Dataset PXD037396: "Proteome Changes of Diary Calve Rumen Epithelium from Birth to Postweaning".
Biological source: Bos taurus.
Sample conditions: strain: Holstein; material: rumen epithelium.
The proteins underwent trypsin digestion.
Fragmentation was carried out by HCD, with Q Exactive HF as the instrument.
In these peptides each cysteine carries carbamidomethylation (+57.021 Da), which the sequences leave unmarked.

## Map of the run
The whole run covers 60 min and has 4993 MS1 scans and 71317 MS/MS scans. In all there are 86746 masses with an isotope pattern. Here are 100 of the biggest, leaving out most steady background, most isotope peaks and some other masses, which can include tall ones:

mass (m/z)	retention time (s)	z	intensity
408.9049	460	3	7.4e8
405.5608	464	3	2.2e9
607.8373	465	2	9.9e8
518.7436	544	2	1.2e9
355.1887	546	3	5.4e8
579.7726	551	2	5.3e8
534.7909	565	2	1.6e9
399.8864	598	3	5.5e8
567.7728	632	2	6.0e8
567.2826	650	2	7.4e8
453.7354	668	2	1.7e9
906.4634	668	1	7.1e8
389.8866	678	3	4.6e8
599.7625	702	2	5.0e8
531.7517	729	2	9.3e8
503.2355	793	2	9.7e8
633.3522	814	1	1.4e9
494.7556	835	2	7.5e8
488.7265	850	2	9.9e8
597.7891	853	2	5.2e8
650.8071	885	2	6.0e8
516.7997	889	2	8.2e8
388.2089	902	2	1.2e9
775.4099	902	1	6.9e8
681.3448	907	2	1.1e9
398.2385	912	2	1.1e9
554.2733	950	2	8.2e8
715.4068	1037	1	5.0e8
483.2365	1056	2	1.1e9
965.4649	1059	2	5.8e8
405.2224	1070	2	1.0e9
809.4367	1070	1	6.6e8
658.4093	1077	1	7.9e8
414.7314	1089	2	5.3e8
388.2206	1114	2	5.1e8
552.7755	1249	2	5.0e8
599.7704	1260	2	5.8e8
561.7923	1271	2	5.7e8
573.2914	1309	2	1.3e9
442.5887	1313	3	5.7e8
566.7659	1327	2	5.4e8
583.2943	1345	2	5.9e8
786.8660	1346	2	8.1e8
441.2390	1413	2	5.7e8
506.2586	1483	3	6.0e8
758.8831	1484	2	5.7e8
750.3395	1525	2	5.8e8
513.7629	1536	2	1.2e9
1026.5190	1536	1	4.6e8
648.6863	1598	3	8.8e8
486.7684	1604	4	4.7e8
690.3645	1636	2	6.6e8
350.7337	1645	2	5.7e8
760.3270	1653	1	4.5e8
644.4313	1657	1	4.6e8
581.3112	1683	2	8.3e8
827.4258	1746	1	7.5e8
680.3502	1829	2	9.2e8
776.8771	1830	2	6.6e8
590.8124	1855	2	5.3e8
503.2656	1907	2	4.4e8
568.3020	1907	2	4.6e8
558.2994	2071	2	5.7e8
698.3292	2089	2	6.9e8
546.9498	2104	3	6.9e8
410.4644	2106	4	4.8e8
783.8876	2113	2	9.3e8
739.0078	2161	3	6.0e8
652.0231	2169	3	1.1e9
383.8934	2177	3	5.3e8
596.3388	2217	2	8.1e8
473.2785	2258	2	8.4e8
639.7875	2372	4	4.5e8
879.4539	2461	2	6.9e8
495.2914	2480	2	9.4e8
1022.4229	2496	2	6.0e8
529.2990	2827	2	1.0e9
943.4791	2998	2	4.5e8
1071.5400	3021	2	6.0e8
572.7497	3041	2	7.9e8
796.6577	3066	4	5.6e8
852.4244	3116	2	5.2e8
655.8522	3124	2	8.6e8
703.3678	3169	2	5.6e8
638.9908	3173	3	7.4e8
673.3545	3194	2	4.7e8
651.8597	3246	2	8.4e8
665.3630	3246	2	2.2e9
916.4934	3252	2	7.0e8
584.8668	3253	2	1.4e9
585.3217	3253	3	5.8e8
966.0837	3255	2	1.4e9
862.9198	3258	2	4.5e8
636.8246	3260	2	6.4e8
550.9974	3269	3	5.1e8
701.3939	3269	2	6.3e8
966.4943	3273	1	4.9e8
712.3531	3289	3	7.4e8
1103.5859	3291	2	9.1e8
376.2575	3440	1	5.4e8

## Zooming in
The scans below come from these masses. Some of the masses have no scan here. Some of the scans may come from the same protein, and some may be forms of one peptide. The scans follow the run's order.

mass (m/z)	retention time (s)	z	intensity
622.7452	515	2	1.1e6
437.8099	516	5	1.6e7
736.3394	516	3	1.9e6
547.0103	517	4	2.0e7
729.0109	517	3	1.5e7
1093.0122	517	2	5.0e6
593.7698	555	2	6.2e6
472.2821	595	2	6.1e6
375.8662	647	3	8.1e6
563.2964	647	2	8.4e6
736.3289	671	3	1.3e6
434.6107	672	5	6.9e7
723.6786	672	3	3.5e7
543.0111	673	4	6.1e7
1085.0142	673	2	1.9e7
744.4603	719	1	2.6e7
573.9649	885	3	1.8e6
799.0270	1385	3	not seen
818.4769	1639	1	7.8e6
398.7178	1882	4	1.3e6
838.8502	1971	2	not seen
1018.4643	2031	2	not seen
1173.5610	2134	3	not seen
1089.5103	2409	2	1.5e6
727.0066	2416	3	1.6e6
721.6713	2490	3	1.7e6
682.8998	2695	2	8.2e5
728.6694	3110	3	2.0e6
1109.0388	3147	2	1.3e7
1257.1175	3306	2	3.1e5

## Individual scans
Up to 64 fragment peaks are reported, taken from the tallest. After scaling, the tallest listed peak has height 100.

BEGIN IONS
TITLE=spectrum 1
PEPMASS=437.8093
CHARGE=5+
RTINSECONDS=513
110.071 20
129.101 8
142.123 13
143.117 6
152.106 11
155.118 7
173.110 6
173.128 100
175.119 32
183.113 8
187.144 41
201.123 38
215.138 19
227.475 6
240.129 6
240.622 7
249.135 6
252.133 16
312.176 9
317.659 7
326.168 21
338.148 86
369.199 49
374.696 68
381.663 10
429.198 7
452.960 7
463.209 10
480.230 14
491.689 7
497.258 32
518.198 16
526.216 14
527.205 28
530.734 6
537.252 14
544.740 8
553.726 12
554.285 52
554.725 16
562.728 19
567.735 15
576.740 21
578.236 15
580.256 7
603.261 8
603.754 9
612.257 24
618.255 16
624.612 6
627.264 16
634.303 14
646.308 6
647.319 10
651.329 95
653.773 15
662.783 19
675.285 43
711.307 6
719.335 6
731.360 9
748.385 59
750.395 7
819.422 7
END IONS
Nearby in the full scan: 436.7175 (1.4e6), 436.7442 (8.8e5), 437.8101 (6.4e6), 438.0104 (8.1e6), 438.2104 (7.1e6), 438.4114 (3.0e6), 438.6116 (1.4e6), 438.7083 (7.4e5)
Peptide call: LTVASHEEM[+15.9949]HNTAPPGQGHR - very high, 99%
Source protein: Protein S100-A9 (S100A9, P28783)
Ions assigned: 110.071: H immonium, 173.128: int(TV-CO), 175.119: y1+, 183.113: int(TV-H2O), 187.144: a2+, 201.123: int(TV), 215.138: b2+, 240.622: y4-NH3++, 249.135: y4++, 252.133: int(PPG), 312.176: y2+, 317.659: y6-NH3++, 326.168: y6++, 369.199: y3+, 374.696: y7++, 480.230: y4-NH3+, 497.258: y4+, 537.252: y5-NH3+, 554.285: y5+, 624.612: y17+++, 634.303: y6-NH3+, 651.329: y6+, 675.285: b12-NH3++, 719.335: b13++, 731.360: y7-NH3+, 748.385: y7+, 819.422: y8+

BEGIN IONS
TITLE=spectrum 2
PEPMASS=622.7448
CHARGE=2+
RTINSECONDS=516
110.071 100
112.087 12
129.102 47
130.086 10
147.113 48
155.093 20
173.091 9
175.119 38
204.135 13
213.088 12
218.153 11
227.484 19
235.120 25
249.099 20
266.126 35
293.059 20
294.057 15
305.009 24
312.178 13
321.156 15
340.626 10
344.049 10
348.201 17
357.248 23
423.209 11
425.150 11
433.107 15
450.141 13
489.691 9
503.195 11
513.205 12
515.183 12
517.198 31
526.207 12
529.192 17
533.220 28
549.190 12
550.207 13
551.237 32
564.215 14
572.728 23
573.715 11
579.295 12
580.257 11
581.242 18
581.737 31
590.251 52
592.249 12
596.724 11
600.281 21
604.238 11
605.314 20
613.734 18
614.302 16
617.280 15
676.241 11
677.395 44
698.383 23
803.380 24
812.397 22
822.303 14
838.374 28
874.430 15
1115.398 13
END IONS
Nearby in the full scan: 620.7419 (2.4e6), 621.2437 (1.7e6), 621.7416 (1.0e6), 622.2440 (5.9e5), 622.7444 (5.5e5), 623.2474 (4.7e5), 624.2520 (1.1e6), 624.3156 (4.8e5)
Peptide call: no peptide assigned

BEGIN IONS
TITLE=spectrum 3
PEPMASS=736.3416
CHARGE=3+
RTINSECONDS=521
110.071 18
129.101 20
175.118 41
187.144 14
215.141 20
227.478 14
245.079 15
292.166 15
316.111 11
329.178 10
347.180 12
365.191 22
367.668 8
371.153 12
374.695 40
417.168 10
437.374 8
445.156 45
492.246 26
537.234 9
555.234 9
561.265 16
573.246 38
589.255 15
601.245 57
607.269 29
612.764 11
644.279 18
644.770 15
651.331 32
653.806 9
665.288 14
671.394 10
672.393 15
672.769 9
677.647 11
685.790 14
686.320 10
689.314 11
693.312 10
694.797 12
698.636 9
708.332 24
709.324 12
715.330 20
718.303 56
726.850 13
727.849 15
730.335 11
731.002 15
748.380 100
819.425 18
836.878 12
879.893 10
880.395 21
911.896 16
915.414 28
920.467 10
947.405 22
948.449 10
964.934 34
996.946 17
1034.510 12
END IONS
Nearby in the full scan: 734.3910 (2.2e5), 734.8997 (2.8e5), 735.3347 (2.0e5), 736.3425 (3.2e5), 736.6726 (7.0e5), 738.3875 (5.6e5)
Peptide call: LTVASHEEM[+15.9949]HNTAPPGQGHR + a sodium ion in place of a proton (+21.982 Da) (site open) - low, 40%; other - low, 60%
Source protein: Protein S100-A9 (S100A9, P28783), if the peptide is right
Ions assigned: 110.071: H immonium, 175.118: y1+, 187.144: a2+, 215.141: b2+, 374.695: y7++, 644.279: b11++, 651.331: y6+, 685.790: b12-H2O++, 694.797: b12++, 715.330: y13-H2O++, 730.335: precursor-H2O+++, 748.380: y7+, 819.425: y8+, 911.896: y16++, 920.467: y9+, 947.405: y17++, 964.934: y18-CH4SO++, 996.946: y18++, 1034.510: y10+

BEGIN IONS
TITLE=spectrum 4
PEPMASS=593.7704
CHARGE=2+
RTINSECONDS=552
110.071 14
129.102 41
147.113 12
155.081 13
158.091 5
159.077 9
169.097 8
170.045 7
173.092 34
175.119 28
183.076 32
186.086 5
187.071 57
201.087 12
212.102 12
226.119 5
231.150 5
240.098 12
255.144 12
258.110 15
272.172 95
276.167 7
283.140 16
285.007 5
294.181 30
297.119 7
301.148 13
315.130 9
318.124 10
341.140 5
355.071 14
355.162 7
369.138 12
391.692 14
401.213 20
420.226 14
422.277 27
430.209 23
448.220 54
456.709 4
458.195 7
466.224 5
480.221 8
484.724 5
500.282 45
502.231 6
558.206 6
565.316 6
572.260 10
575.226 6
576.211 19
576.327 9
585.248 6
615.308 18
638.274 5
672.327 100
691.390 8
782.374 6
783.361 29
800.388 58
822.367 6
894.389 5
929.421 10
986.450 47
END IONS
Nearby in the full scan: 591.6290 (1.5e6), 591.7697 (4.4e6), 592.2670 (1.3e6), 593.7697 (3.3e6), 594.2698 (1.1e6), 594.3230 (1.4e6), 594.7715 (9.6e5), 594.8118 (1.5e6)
Peptide call: EAGEQGDVEPR - very high, 99%
Source protein: Ras GTPase-activating protein-binding protein 1 (G3BP1, Q32LC7)
Ions assigned: 158.091: y1-NH3+, 159.077: int(GE-CO), 173.092: a2+, 175.119: y1+, 183.076: b2-H2O+, 186.086: int(QG), 187.071: int(GE), 201.087: b2+, 240.098: b3-H2O+, 255.144: y2-NH3+, 258.110: b3+, 272.172: y2+, 297.119: int(GEQ-H2O), 315.130: int(GEQ), 369.138: b4-H2O+, 391.692: y7-H2O++, 401.213: y3+, 456.709: y8-NH3++, 484.724: y9-H2O++, 500.282: y4+, 615.308: y5+, 672.327: y6+, 782.374: y7-H2O+, 783.361: y7-NH3+, 800.388: y7+, 929.421: y8+, 986.450: y9+

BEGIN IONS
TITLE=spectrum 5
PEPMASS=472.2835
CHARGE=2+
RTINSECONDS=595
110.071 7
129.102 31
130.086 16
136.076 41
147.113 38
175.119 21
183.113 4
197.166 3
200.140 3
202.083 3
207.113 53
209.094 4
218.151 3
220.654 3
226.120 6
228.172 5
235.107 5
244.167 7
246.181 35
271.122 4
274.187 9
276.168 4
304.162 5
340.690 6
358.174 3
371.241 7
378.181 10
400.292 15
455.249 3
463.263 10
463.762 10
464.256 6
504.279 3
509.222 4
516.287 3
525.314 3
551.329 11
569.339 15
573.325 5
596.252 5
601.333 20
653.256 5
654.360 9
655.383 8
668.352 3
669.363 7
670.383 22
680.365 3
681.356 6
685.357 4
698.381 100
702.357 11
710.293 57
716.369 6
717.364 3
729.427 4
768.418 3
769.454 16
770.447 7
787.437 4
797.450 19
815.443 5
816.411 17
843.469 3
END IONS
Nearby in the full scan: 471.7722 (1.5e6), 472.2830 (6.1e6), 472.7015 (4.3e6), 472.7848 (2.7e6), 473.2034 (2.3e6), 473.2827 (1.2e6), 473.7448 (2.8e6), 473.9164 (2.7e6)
Peptide call: RLTPTEVK - very high, 98%
Source protein: Proteasome subunit alpha type-2 (PSMA2, Q3T0Y5)
Ions assigned: 129.102: y1-H2O+, 130.086: y1-NH3+, 147.113: y1+, 228.172: y2-H2O+, 246.181: y2+, 276.168: b5-H2O++, 340.690: b6-H2O++, 371.241: b3+, 463.762: precursor-NH3++, 551.329: b5-H2O+, 569.339: b5+, 573.325: y5+, 680.365: b6-H2O+, 681.356: b6-NH3+, 698.381: b6+, 769.454: y7-H2O+, 797.450: b7+

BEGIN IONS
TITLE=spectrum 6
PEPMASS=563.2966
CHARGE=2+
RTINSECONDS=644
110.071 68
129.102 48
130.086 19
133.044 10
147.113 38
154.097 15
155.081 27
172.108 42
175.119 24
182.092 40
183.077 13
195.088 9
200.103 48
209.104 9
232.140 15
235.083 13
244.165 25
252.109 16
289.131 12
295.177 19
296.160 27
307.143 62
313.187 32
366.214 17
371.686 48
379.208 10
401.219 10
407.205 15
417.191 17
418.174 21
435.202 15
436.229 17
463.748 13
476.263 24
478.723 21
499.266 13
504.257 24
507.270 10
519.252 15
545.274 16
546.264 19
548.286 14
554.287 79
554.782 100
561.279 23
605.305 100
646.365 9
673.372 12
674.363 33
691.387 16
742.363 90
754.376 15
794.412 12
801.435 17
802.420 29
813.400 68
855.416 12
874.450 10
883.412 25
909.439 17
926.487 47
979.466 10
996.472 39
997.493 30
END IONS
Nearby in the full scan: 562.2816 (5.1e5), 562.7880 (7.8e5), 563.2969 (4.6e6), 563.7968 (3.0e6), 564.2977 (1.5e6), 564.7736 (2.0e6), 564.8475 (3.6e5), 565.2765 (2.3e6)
Peptide call: QALAHGLQCK - very high, 99%
Source protein: Aconitate hydratase, mitochondrial (ACO2, P20004)
Ions assigned: 110.071: H immonium, 129.102: y1-H2O+, 130.086: y1-NH3+, 133.044: C(cam) immonium, 147.113: y1+, 172.108: a2+, 182.092: b2-H2O+, 183.077: b2-NH3+, 195.088: int(HG), 200.103: b2+, 209.104: int(AH), 289.131: y2-H2O+, 295.177: b3-H2O+, 296.160: b3-NH3+, 307.143: y2+, 313.187: b3+, 366.214: b4-H2O+, 371.686: y6++, 379.208: int(LAHG), 401.219: b8-H2O++, 407.205: y7++, 417.191: y3-H2O+, 418.174: y3-NH3+, 435.202: y3+, 436.229: int(HGLQ), 463.748: y8++, 499.266: y9++, 504.257: b5-NH3+, 548.286: y4+, 554.287: precursor-H2O++, 554.782: precursor-NH3++, 561.279: b6-NH3+, 605.305: y5+, 673.372: b7-H2O+, 674.363: b7-NH3+, 691.387: b7+, 742.363: y6+, 801.435: b8-H2O+, 802.420: b8-NH3+, 813.400: y7+, 926.487: y8+

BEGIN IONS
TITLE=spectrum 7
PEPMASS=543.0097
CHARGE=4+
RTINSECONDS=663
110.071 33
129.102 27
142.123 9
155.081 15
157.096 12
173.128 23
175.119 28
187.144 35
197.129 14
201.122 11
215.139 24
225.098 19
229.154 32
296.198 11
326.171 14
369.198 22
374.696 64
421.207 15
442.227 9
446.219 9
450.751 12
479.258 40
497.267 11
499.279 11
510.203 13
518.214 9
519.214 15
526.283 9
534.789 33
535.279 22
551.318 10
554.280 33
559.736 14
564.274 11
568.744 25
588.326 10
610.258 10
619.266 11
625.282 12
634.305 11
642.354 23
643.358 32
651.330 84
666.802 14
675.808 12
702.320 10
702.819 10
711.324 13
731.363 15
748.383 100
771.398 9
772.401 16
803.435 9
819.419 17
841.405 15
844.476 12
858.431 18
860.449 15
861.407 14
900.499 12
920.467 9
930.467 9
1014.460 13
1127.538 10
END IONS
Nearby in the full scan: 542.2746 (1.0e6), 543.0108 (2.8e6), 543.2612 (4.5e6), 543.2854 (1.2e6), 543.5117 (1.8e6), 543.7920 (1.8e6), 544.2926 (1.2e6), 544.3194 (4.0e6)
Against scan 1, this peptide measures about 16.00 Da lighter. The peaks in common include scan 1's y1+, y3+, y5+, y6+, y6++, y7+, y7++ and y8+. Shifted by that mass, divided by the ion's charge: that scan's b13++ to 711.324.
Peptide call: LTVASHEEMHNTAPPGQGHR - high, 90%
Source protein: Protein S100-A9 (S100A9, P28783)
Ions assigned: 110.071: H immonium, 155.081: int(PG), 173.128: int(TV-CO), 175.119: y1+, 187.144: a2+, 197.129: b2-H2O+, 201.122: int(TV), 215.139: b2+, 225.098: int(SH), 296.198: b3-H2O+, 326.171: y6++, 369.198: y3+, 374.696: y7++, 554.280: y5+, 625.282: b11++, 634.305: y6-NH3+, 651.330: y6+, 666.802: b12-H2O++, 675.808: b12++, 702.320: b13-H2O++, 702.819: b13-NH3++, 711.324: b13++, 731.363: y7-NH3+, 748.383: y7+, 819.419: y8+, 920.467: y9+

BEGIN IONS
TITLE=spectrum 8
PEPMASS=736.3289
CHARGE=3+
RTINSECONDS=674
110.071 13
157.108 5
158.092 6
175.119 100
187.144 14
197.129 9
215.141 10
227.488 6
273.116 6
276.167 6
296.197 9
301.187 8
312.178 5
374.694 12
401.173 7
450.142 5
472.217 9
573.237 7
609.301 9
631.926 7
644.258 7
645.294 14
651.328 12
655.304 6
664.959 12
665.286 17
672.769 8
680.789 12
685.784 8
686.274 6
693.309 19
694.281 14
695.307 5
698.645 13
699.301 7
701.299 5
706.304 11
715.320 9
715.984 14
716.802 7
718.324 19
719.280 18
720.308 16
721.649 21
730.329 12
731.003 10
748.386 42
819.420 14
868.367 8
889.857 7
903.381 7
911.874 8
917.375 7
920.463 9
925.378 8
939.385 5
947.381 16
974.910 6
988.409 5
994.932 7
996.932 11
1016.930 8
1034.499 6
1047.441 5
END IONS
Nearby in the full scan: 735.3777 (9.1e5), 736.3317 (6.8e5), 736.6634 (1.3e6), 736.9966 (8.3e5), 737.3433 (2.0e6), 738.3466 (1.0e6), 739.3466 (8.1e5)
Relative to scan 7, this peptide measures about 37.96 Da heavier. The peaks in common include scan 7's b2+, y1+, y6+, y7+, y7++, y8+ and y9+. Moved by the same mass, divided by the ion's charge: scan 7's b11++ to 644.258.
Peptide call: LTVASHEEMHNTAPPGQGHR and a calcium ion in place of two protons (+37.947 Da), position not fixed by the fragments - high, 90%
Source protein: Protein S100-A9 (S100A9, P28783)
Ions assigned: 110.071: H immonium, 157.108: y1-H2O+, 158.092: y1-NH3+, 175.119: y1+, 187.144: a2+, 197.129: b2-H2O+, 215.141: b2+, 296.197: b3-H2O+, 312.178: y2+, 374.694: y7++, 631.926: y17+++, 644.258: b11++, 651.328: y6+, 685.784: b12-H2O++, 686.274: b12-NH3++, 730.329: precursor-H2O+++, 748.386: y7+, 819.420: y8+, 868.367: y15++, 911.874: y16++, 920.463: y9+, 939.385: b18-H2O++, 947.381: y17++, 988.409: y18-NH3++, 996.932: y18++, 1016.930: b19++, 1034.499: y10+, 1047.441: y19++

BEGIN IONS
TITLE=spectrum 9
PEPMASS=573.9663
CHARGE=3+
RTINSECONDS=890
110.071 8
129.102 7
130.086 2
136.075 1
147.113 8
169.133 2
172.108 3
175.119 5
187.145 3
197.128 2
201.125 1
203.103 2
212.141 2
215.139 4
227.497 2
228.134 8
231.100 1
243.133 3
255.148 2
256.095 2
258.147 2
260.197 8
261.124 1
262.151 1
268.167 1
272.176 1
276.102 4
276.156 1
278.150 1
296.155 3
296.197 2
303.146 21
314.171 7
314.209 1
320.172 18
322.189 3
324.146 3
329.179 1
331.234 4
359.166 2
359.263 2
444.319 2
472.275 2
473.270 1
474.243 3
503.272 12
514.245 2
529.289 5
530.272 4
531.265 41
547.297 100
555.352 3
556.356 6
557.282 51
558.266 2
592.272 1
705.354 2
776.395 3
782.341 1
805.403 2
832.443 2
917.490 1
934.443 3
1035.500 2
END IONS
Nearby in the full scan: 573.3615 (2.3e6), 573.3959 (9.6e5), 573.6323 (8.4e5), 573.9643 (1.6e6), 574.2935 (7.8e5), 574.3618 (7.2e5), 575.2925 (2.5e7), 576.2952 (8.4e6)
Peptide call: HWIGCGAHLSKPVEK as its M+1 isotope - moderate, 70%; other - very low, 30%
Source protein: Small ribosomal subunit protein bS16m (MRPS16, P82915), if the peptide is right
Ions assigned: 110.071: H immonium, 129.102: y1-H2O+, 130.086: y1-NH3+, 147.113: y1+, 258.147: y2-H2O+, 276.156: y2+, 324.146: b2+, 472.275: y4+, 782.341: b7+

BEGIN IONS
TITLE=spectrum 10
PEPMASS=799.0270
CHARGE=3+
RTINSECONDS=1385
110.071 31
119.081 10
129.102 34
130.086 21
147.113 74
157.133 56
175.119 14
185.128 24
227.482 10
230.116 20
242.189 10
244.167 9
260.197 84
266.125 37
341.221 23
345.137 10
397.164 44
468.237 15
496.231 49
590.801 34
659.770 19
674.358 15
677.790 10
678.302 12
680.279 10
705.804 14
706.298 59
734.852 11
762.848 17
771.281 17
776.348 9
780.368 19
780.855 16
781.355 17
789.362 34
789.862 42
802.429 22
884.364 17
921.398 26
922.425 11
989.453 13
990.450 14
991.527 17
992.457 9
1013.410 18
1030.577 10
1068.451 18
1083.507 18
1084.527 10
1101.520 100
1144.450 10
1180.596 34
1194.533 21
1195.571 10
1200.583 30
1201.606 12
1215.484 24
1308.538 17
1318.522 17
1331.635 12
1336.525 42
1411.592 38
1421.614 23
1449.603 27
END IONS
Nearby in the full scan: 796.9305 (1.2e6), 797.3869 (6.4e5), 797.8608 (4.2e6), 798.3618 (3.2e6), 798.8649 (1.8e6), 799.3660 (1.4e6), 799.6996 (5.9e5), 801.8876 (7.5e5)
Peptide call: TQDECHIEMAPGSHAQEVDIK - very high, 99%
Source protein: Podocalyxin (PODXL, F1MLI8)
Ions assigned: 110.071: H immonium, 129.102: y1-H2O+, 130.086: y1-NH3+, 147.113: y1+, 230.116: b2+, 242.189: y2-H2O+, 260.197: y2+, 345.137: b3+, 590.801: y11++, 771.281: b6+, 802.429: y7+, 884.364: b7+, 1013.410: b8+, 1068.451: b19++, 1083.507: y19++, 1144.450: b9+, 1180.596: y11+, 1215.484: b10+

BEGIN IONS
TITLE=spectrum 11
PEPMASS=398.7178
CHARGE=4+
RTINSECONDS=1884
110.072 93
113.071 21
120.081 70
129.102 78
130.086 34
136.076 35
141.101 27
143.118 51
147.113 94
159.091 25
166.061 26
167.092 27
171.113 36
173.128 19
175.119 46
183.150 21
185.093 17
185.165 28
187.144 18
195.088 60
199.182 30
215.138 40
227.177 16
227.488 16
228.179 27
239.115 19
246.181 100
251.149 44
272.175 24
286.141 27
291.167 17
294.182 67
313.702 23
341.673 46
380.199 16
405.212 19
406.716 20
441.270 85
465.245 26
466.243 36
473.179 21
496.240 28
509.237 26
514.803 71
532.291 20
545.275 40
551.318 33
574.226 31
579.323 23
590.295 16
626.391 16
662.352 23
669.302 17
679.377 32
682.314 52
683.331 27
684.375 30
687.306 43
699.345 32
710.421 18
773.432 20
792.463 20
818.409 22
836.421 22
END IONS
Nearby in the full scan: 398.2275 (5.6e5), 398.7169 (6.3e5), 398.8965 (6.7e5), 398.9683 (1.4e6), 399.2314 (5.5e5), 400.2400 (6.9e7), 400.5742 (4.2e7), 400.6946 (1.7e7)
Peptide call: LGHYDTLIQKEFK - very high, 99%
Source protein: Protein S100-A9 (S100A9, P28783)
Ions assigned: 110.072: H immonium, 120.081: F immonium, 129.102: y1-H2O+, 130.086: y1-NH3+, 136.076: Y immonium, 143.118: a2+, 147.113: y1+, 171.113: b2+, 294.182: y2+, 405.212: y3-H2O+, 473.179: int(GHYD), 551.318: y4+, 662.352: y5-NH3+, 669.302: b6-H2O+, 679.377: y5+, 687.306: b6+, 792.463: y6+

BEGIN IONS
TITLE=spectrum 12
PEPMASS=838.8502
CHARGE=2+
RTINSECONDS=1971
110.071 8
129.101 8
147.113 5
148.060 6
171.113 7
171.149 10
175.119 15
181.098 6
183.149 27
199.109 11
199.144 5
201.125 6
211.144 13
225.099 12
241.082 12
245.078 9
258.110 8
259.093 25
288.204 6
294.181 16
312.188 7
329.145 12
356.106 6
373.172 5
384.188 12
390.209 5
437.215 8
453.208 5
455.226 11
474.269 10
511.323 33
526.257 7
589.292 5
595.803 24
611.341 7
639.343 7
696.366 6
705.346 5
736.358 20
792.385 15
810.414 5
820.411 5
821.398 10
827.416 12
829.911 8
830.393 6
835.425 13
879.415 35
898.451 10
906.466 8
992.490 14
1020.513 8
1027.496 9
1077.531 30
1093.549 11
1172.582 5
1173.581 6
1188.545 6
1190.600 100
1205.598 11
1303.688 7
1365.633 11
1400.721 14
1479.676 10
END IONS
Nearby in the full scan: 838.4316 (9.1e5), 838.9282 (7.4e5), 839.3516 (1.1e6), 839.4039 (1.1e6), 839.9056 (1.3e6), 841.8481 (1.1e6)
Peptide call: APGTQALGMAEEDEEE - high, 90%
Source protein: Metaxin-1 (MTX1, Q2TBS1)
Ions assigned: 148.060: y1+, 259.093: y2-H2O+, 437.215: b5-H2O+, 455.226: b5+, 526.257: b6+, 639.343: b7+, 696.366: b8+, 827.416: b9+, 898.451: b10+, 1027.496: b11+
Likely interfering peptide: SSTPLPTISSSVENTR, 2+, precursor 838.43. Ions: 175.119: y1+, 373.172: b4+, 390.209: y3+, 792.385: y7+, 879.415: y8+, 1093.549: y10+, 1190.600: y11+, 1303.688: y12+

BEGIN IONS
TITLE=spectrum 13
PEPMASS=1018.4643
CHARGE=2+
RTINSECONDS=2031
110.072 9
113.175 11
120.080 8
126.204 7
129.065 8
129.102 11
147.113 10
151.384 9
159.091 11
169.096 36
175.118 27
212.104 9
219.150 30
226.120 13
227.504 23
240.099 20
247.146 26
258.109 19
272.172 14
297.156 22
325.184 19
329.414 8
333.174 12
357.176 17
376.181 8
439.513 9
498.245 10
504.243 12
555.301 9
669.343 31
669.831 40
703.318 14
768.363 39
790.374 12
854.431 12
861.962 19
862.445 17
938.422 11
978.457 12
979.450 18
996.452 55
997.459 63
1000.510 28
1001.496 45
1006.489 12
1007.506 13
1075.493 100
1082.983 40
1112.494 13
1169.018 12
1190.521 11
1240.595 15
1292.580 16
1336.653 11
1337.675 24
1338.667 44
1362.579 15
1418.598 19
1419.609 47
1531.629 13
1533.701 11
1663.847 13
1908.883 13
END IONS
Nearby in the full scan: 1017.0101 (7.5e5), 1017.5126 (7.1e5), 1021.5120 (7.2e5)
Peptide call: FVEQLGSYDPMPNSHGEK as its M+1 isotope - high, 90%
Source protein: Small ribosomal subunit protein bS16m (MRPS16, P82915)
Ions assigned: 110.072: H immonium, 120.080: F immonium, 129.102: y1-H2O+, 147.113: y1+, 219.150: a2+, 247.146: b2+, 333.174: y3+, 376.181: b3+, 504.243: b4+, 768.363: y7+, 978.457: y9-H2O+, 996.452: y9+, 997.459: y9+ M+1, 1418.598: y13+, 1419.609: y13+ M+1

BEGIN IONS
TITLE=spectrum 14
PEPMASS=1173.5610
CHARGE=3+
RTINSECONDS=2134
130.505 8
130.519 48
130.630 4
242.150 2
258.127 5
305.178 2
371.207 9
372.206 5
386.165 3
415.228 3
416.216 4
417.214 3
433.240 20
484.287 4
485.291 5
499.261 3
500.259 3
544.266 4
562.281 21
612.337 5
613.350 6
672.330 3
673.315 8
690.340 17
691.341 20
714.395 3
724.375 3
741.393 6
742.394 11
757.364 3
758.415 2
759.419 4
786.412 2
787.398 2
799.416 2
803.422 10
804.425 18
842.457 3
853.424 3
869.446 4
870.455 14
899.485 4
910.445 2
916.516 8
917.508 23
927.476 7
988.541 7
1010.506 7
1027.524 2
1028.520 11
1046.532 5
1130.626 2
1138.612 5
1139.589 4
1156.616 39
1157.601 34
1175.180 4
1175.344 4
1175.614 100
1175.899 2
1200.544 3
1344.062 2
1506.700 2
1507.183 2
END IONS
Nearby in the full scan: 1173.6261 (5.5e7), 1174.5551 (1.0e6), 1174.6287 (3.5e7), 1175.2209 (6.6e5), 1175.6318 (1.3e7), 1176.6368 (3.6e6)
Peptide call: unidentified

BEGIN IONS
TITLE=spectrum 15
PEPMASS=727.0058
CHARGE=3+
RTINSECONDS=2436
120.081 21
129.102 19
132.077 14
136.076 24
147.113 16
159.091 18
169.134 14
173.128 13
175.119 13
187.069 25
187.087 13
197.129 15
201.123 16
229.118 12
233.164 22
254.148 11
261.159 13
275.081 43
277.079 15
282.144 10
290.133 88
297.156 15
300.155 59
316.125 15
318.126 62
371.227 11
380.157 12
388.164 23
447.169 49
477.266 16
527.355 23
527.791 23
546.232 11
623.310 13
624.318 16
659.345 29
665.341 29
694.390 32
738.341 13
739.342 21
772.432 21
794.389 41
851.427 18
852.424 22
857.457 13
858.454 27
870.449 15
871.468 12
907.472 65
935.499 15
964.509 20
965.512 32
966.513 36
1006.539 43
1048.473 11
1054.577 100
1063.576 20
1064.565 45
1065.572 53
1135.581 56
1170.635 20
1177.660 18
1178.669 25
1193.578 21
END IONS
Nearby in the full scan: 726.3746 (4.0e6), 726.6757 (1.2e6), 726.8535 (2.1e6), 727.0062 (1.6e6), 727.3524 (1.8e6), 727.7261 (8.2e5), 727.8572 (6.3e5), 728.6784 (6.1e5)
Peptide call: no reliable match

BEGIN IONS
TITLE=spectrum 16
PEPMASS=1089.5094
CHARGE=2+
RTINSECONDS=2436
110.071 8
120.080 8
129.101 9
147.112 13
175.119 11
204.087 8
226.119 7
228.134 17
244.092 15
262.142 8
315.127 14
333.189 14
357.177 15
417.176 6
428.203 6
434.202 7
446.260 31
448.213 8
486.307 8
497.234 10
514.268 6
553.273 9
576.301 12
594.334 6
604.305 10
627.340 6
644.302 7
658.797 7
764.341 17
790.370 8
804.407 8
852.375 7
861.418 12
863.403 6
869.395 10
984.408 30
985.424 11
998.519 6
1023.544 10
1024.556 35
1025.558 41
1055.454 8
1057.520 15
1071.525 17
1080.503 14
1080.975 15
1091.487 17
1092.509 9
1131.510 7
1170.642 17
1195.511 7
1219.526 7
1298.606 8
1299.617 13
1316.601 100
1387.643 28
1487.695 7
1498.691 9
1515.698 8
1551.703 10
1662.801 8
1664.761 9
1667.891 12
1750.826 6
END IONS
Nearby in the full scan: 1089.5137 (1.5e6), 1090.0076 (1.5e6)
Peptide call: KNEAAINEIM[+15.9949]EDLDTNVDK - high, 90%
Source protein: Protein S100-A9 (S100A9, P28783)
Ions assigned: 129.101: y1-H2O+, 147.112: y1+, 226.119: b2-NH3+, 262.142: y2+, 497.234: b5-NH3+, 514.268: b5+, 576.301: y5+, 627.340: b6+, 804.407: y7+, 1080.503: precursor-H2O++, 1131.510: y10-CH4SO+, 1195.511: y10+, 1487.695: b13+, 1551.703: y13+, 1664.761: y14+
Likely interfering peptide: LNEASFQAPQGGNVCGVDWK, 2+, precursor 1089.01. Ions: 228.134: b2+, 333.189: y2+, 357.177: b3+, 604.305: y5+, 764.341: y6+, 790.370: b7+, 863.403: y7+, 1091.487: y10+, 1316.601: y12+, 1387.643: y13+, 1515.698: y14+

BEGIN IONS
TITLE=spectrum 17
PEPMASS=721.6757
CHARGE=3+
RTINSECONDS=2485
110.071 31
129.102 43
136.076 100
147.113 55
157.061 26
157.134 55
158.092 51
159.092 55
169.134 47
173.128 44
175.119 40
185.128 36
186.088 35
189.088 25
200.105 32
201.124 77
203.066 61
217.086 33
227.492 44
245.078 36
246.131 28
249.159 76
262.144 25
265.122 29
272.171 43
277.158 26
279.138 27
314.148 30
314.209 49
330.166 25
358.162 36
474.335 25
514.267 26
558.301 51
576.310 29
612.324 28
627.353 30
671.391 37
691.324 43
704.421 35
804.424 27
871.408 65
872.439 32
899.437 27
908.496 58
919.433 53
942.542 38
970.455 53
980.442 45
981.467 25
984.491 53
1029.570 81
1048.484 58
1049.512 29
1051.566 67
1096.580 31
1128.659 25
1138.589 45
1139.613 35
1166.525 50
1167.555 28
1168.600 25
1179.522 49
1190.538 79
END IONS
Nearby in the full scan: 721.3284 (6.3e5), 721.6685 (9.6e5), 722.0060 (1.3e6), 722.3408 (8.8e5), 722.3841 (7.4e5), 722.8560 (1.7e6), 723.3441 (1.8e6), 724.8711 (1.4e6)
Against scan 16, the neutral mass is about 15.00 Da lighter. The peaks in common include scan 16's b5+, b6+, y1+, y2+ and y7+.
Peptide call: KNEAAIN[+0.9840]EIMEDLDTNVDK - high, 95%
Source protein: Protein S100-A9 (S100A9, P28783)
Ions assigned: 129.102: y1-H2O+, 147.113: y1+, 262.144: y2+, 514.267: b5+, 627.353: b6+, 691.324: y6+, 804.424: y7+, 871.408: b8+, 919.433: y8+, 984.491: b9+, 1048.484: y9+, 1179.522: y10+

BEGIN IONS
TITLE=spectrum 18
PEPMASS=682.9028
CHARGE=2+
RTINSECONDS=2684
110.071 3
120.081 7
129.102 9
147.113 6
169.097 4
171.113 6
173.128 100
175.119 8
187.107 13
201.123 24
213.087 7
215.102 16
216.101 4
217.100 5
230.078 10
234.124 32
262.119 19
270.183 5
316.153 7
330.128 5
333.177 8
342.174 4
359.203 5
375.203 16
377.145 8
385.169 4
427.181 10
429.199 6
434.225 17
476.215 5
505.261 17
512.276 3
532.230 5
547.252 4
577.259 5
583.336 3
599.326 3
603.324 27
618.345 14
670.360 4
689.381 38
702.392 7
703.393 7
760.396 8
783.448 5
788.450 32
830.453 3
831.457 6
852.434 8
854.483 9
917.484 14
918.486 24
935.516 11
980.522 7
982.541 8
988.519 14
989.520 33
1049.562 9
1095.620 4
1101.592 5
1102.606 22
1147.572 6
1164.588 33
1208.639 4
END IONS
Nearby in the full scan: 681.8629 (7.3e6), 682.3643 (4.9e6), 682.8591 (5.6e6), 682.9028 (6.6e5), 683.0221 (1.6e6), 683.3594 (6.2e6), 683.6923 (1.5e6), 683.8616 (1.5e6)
Peptide call: VAVLQALASTVHR - high, 90%
Source protein: Small ribosomal subunit protein mS39 (PTCD3, Q2KI62)
Ions assigned: 110.071: H immonium, 171.113: b2+, 175.119: y1+, 270.183: b3+, 599.326: y5+, 670.360: y6+, 783.448: y7+, 854.483: y8+, 982.541: y9+, 1095.620: y10+
Likely interfering peptide: TVDNFVALATGEK, 2+, precursor 682.86. Ions: 147.113: y1+, 201.123: b2+, 333.177: y3+, 434.225: y4+, 505.261: y5+, 577.259: b5+, 618.345: y6+, 689.381: y7+, 788.450: y8+, 935.516: y9+, 1049.562: y10+, 1164.588: y11+

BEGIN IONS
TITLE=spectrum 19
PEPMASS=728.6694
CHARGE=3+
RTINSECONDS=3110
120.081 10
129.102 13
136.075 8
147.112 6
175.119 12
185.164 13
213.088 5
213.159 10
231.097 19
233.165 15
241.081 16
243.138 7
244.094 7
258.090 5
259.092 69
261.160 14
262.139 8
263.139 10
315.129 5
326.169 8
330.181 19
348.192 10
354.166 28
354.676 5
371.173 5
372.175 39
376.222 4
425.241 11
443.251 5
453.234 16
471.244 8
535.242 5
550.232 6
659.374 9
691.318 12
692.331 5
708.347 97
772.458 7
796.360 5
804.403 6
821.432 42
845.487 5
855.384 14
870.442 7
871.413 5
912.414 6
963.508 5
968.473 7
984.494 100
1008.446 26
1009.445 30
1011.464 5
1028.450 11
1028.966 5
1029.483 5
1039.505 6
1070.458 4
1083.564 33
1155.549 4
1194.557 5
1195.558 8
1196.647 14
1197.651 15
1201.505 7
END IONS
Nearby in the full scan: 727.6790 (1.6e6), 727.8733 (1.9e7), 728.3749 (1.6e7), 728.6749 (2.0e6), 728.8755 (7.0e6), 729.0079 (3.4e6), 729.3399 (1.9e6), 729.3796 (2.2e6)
Peptide call: KNEAAINEIMEDLDTNVDK with a sodium ion in place of a proton (+21.982 Da); the site is not settled - low, 40%; other - low, 60%
Source protein: Protein S100-A9 (S100A9, P28783), if the peptide is right
Ions assigned: 129.102: y1-H2O+, 147.112: y1+, 262.139: y2+, 691.318: y6+, 796.360: b14-NH3++, 804.403: y7+, 855.384: b15++, 870.442: b8+, 871.413: y15++, 912.414: b16++, 1028.450: y18++, 1070.458: y9+, 1201.505: y10+

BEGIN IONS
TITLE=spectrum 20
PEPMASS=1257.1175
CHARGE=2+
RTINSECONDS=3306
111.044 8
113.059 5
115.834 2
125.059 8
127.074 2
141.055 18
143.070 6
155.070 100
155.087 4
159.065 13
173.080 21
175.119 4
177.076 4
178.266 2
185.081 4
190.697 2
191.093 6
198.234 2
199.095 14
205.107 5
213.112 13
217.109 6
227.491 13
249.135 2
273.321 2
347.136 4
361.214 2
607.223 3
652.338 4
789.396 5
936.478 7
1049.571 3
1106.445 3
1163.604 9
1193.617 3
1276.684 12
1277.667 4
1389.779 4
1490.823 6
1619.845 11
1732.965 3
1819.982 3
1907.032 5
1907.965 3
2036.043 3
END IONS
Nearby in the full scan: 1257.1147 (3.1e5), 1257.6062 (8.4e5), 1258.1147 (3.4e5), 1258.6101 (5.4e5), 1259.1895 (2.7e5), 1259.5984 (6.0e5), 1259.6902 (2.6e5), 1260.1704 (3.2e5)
Peptide call: MSQMESSIETIINIFHQYSVR - very high, 99%
Source protein: Protein S100-A9 (S100A9, P28783)
Ions assigned: 175.119: y1+, 347.136: b3+, 361.214: y3+, 607.223: b5+, 652.338: y5+, 789.396: y6+, 936.478: y7+, 1049.571: y8+, 1106.445: b10-H2O+, 1163.604: y9+, 1276.684: y10+, 1389.779: y11+, 1490.823: y12+, 1619.845: y13+, 1732.965: y14+, 1819.982: y15+, 1907.032: y16+, 2036.043: y17+

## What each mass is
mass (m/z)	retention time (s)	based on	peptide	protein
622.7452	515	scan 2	no label	-
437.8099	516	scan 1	LTVASHEEM[+15.9949]HNTAPPGQGHR	S100A9
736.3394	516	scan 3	LTVASHEEM[+15.9949]HNTAPPGQGHR + a sodium ion in place of a proton (+21.982 Da) (site open) (only a guess)	S100A9, if the peptide is right
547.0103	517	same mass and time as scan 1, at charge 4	LTVASHEEM[+15.9949]HNTAPPGQGHR	S100A9
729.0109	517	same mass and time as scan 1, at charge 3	LTVASHEEM[+15.9949]HNTAPPGQGHR	S100A9
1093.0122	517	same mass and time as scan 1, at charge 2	LTVASHEEM[+15.9949]HNTAPPGQGHR	S100A9
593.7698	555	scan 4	EAGEQGDVEPR	G3BP1
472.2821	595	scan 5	RLTPTEVK	PSMA2
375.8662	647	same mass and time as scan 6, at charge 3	QALAHGLQCK	ACO2
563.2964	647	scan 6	QALAHGLQCK	ACO2
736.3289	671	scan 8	LTVASHEEMHNTAPPGQGHR + a calcium ion in place of two protons (+37.947 Da) (site open)	S100A9
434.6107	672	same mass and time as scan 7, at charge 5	LTVASHEEMHNTAPPGQGHR	S100A9
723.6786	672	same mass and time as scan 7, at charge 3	LTVASHEEMHNTAPPGQGHR	S100A9
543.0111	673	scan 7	LTVASHEEMHNTAPPGQGHR	S100A9
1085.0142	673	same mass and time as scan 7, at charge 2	LTVASHEEMHNTAPPGQGHR	S100A9
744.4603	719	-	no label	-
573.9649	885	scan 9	HWIGCGAHLSKPVEK as its M+1 isotope (uncertain)	MRPS16, if the peptide is right
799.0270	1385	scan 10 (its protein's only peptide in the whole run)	TQDECHIEMAPGSHAQEVDIK	PODXL (rests on one peptide)
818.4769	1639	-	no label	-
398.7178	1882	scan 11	LGHYDTLIQKEFK	S100A9
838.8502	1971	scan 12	APGTQALGMAEEDEEE	MTX1
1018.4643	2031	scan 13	FVEQLGSYDPMPNSHGEK as its M+1 isotope	MRPS16
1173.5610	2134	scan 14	no label	-
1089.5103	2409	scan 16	KNEAAINEIM[+15.9949]EDLDTNVDK	S100A9
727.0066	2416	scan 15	no label	-
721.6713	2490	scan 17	KNEAAIN[+0.9840]EIMEDLDTNVDK	S100A9
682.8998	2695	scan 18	VAVLQALASTVHR	PTCD3
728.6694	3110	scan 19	KNEAAINEIMEDLDTNVDK and a sodium ion in place of a proton (+21.982 Da), position not fixed by the fragments (only a guess)	S100A9, if the peptide is right
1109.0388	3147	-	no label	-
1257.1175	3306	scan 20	MSQMESSIETIINIFHQYSVR	S100A9

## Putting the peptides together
- Scans 1, 7, 8, 11, 16, 17 and 20: 4 peptides of Protein S100-A9 (S100A9, P28783). These scans cover residues 5-38, 54-72 and 86-105 of its 156 residues. Scans 3 and 19 may belong here too.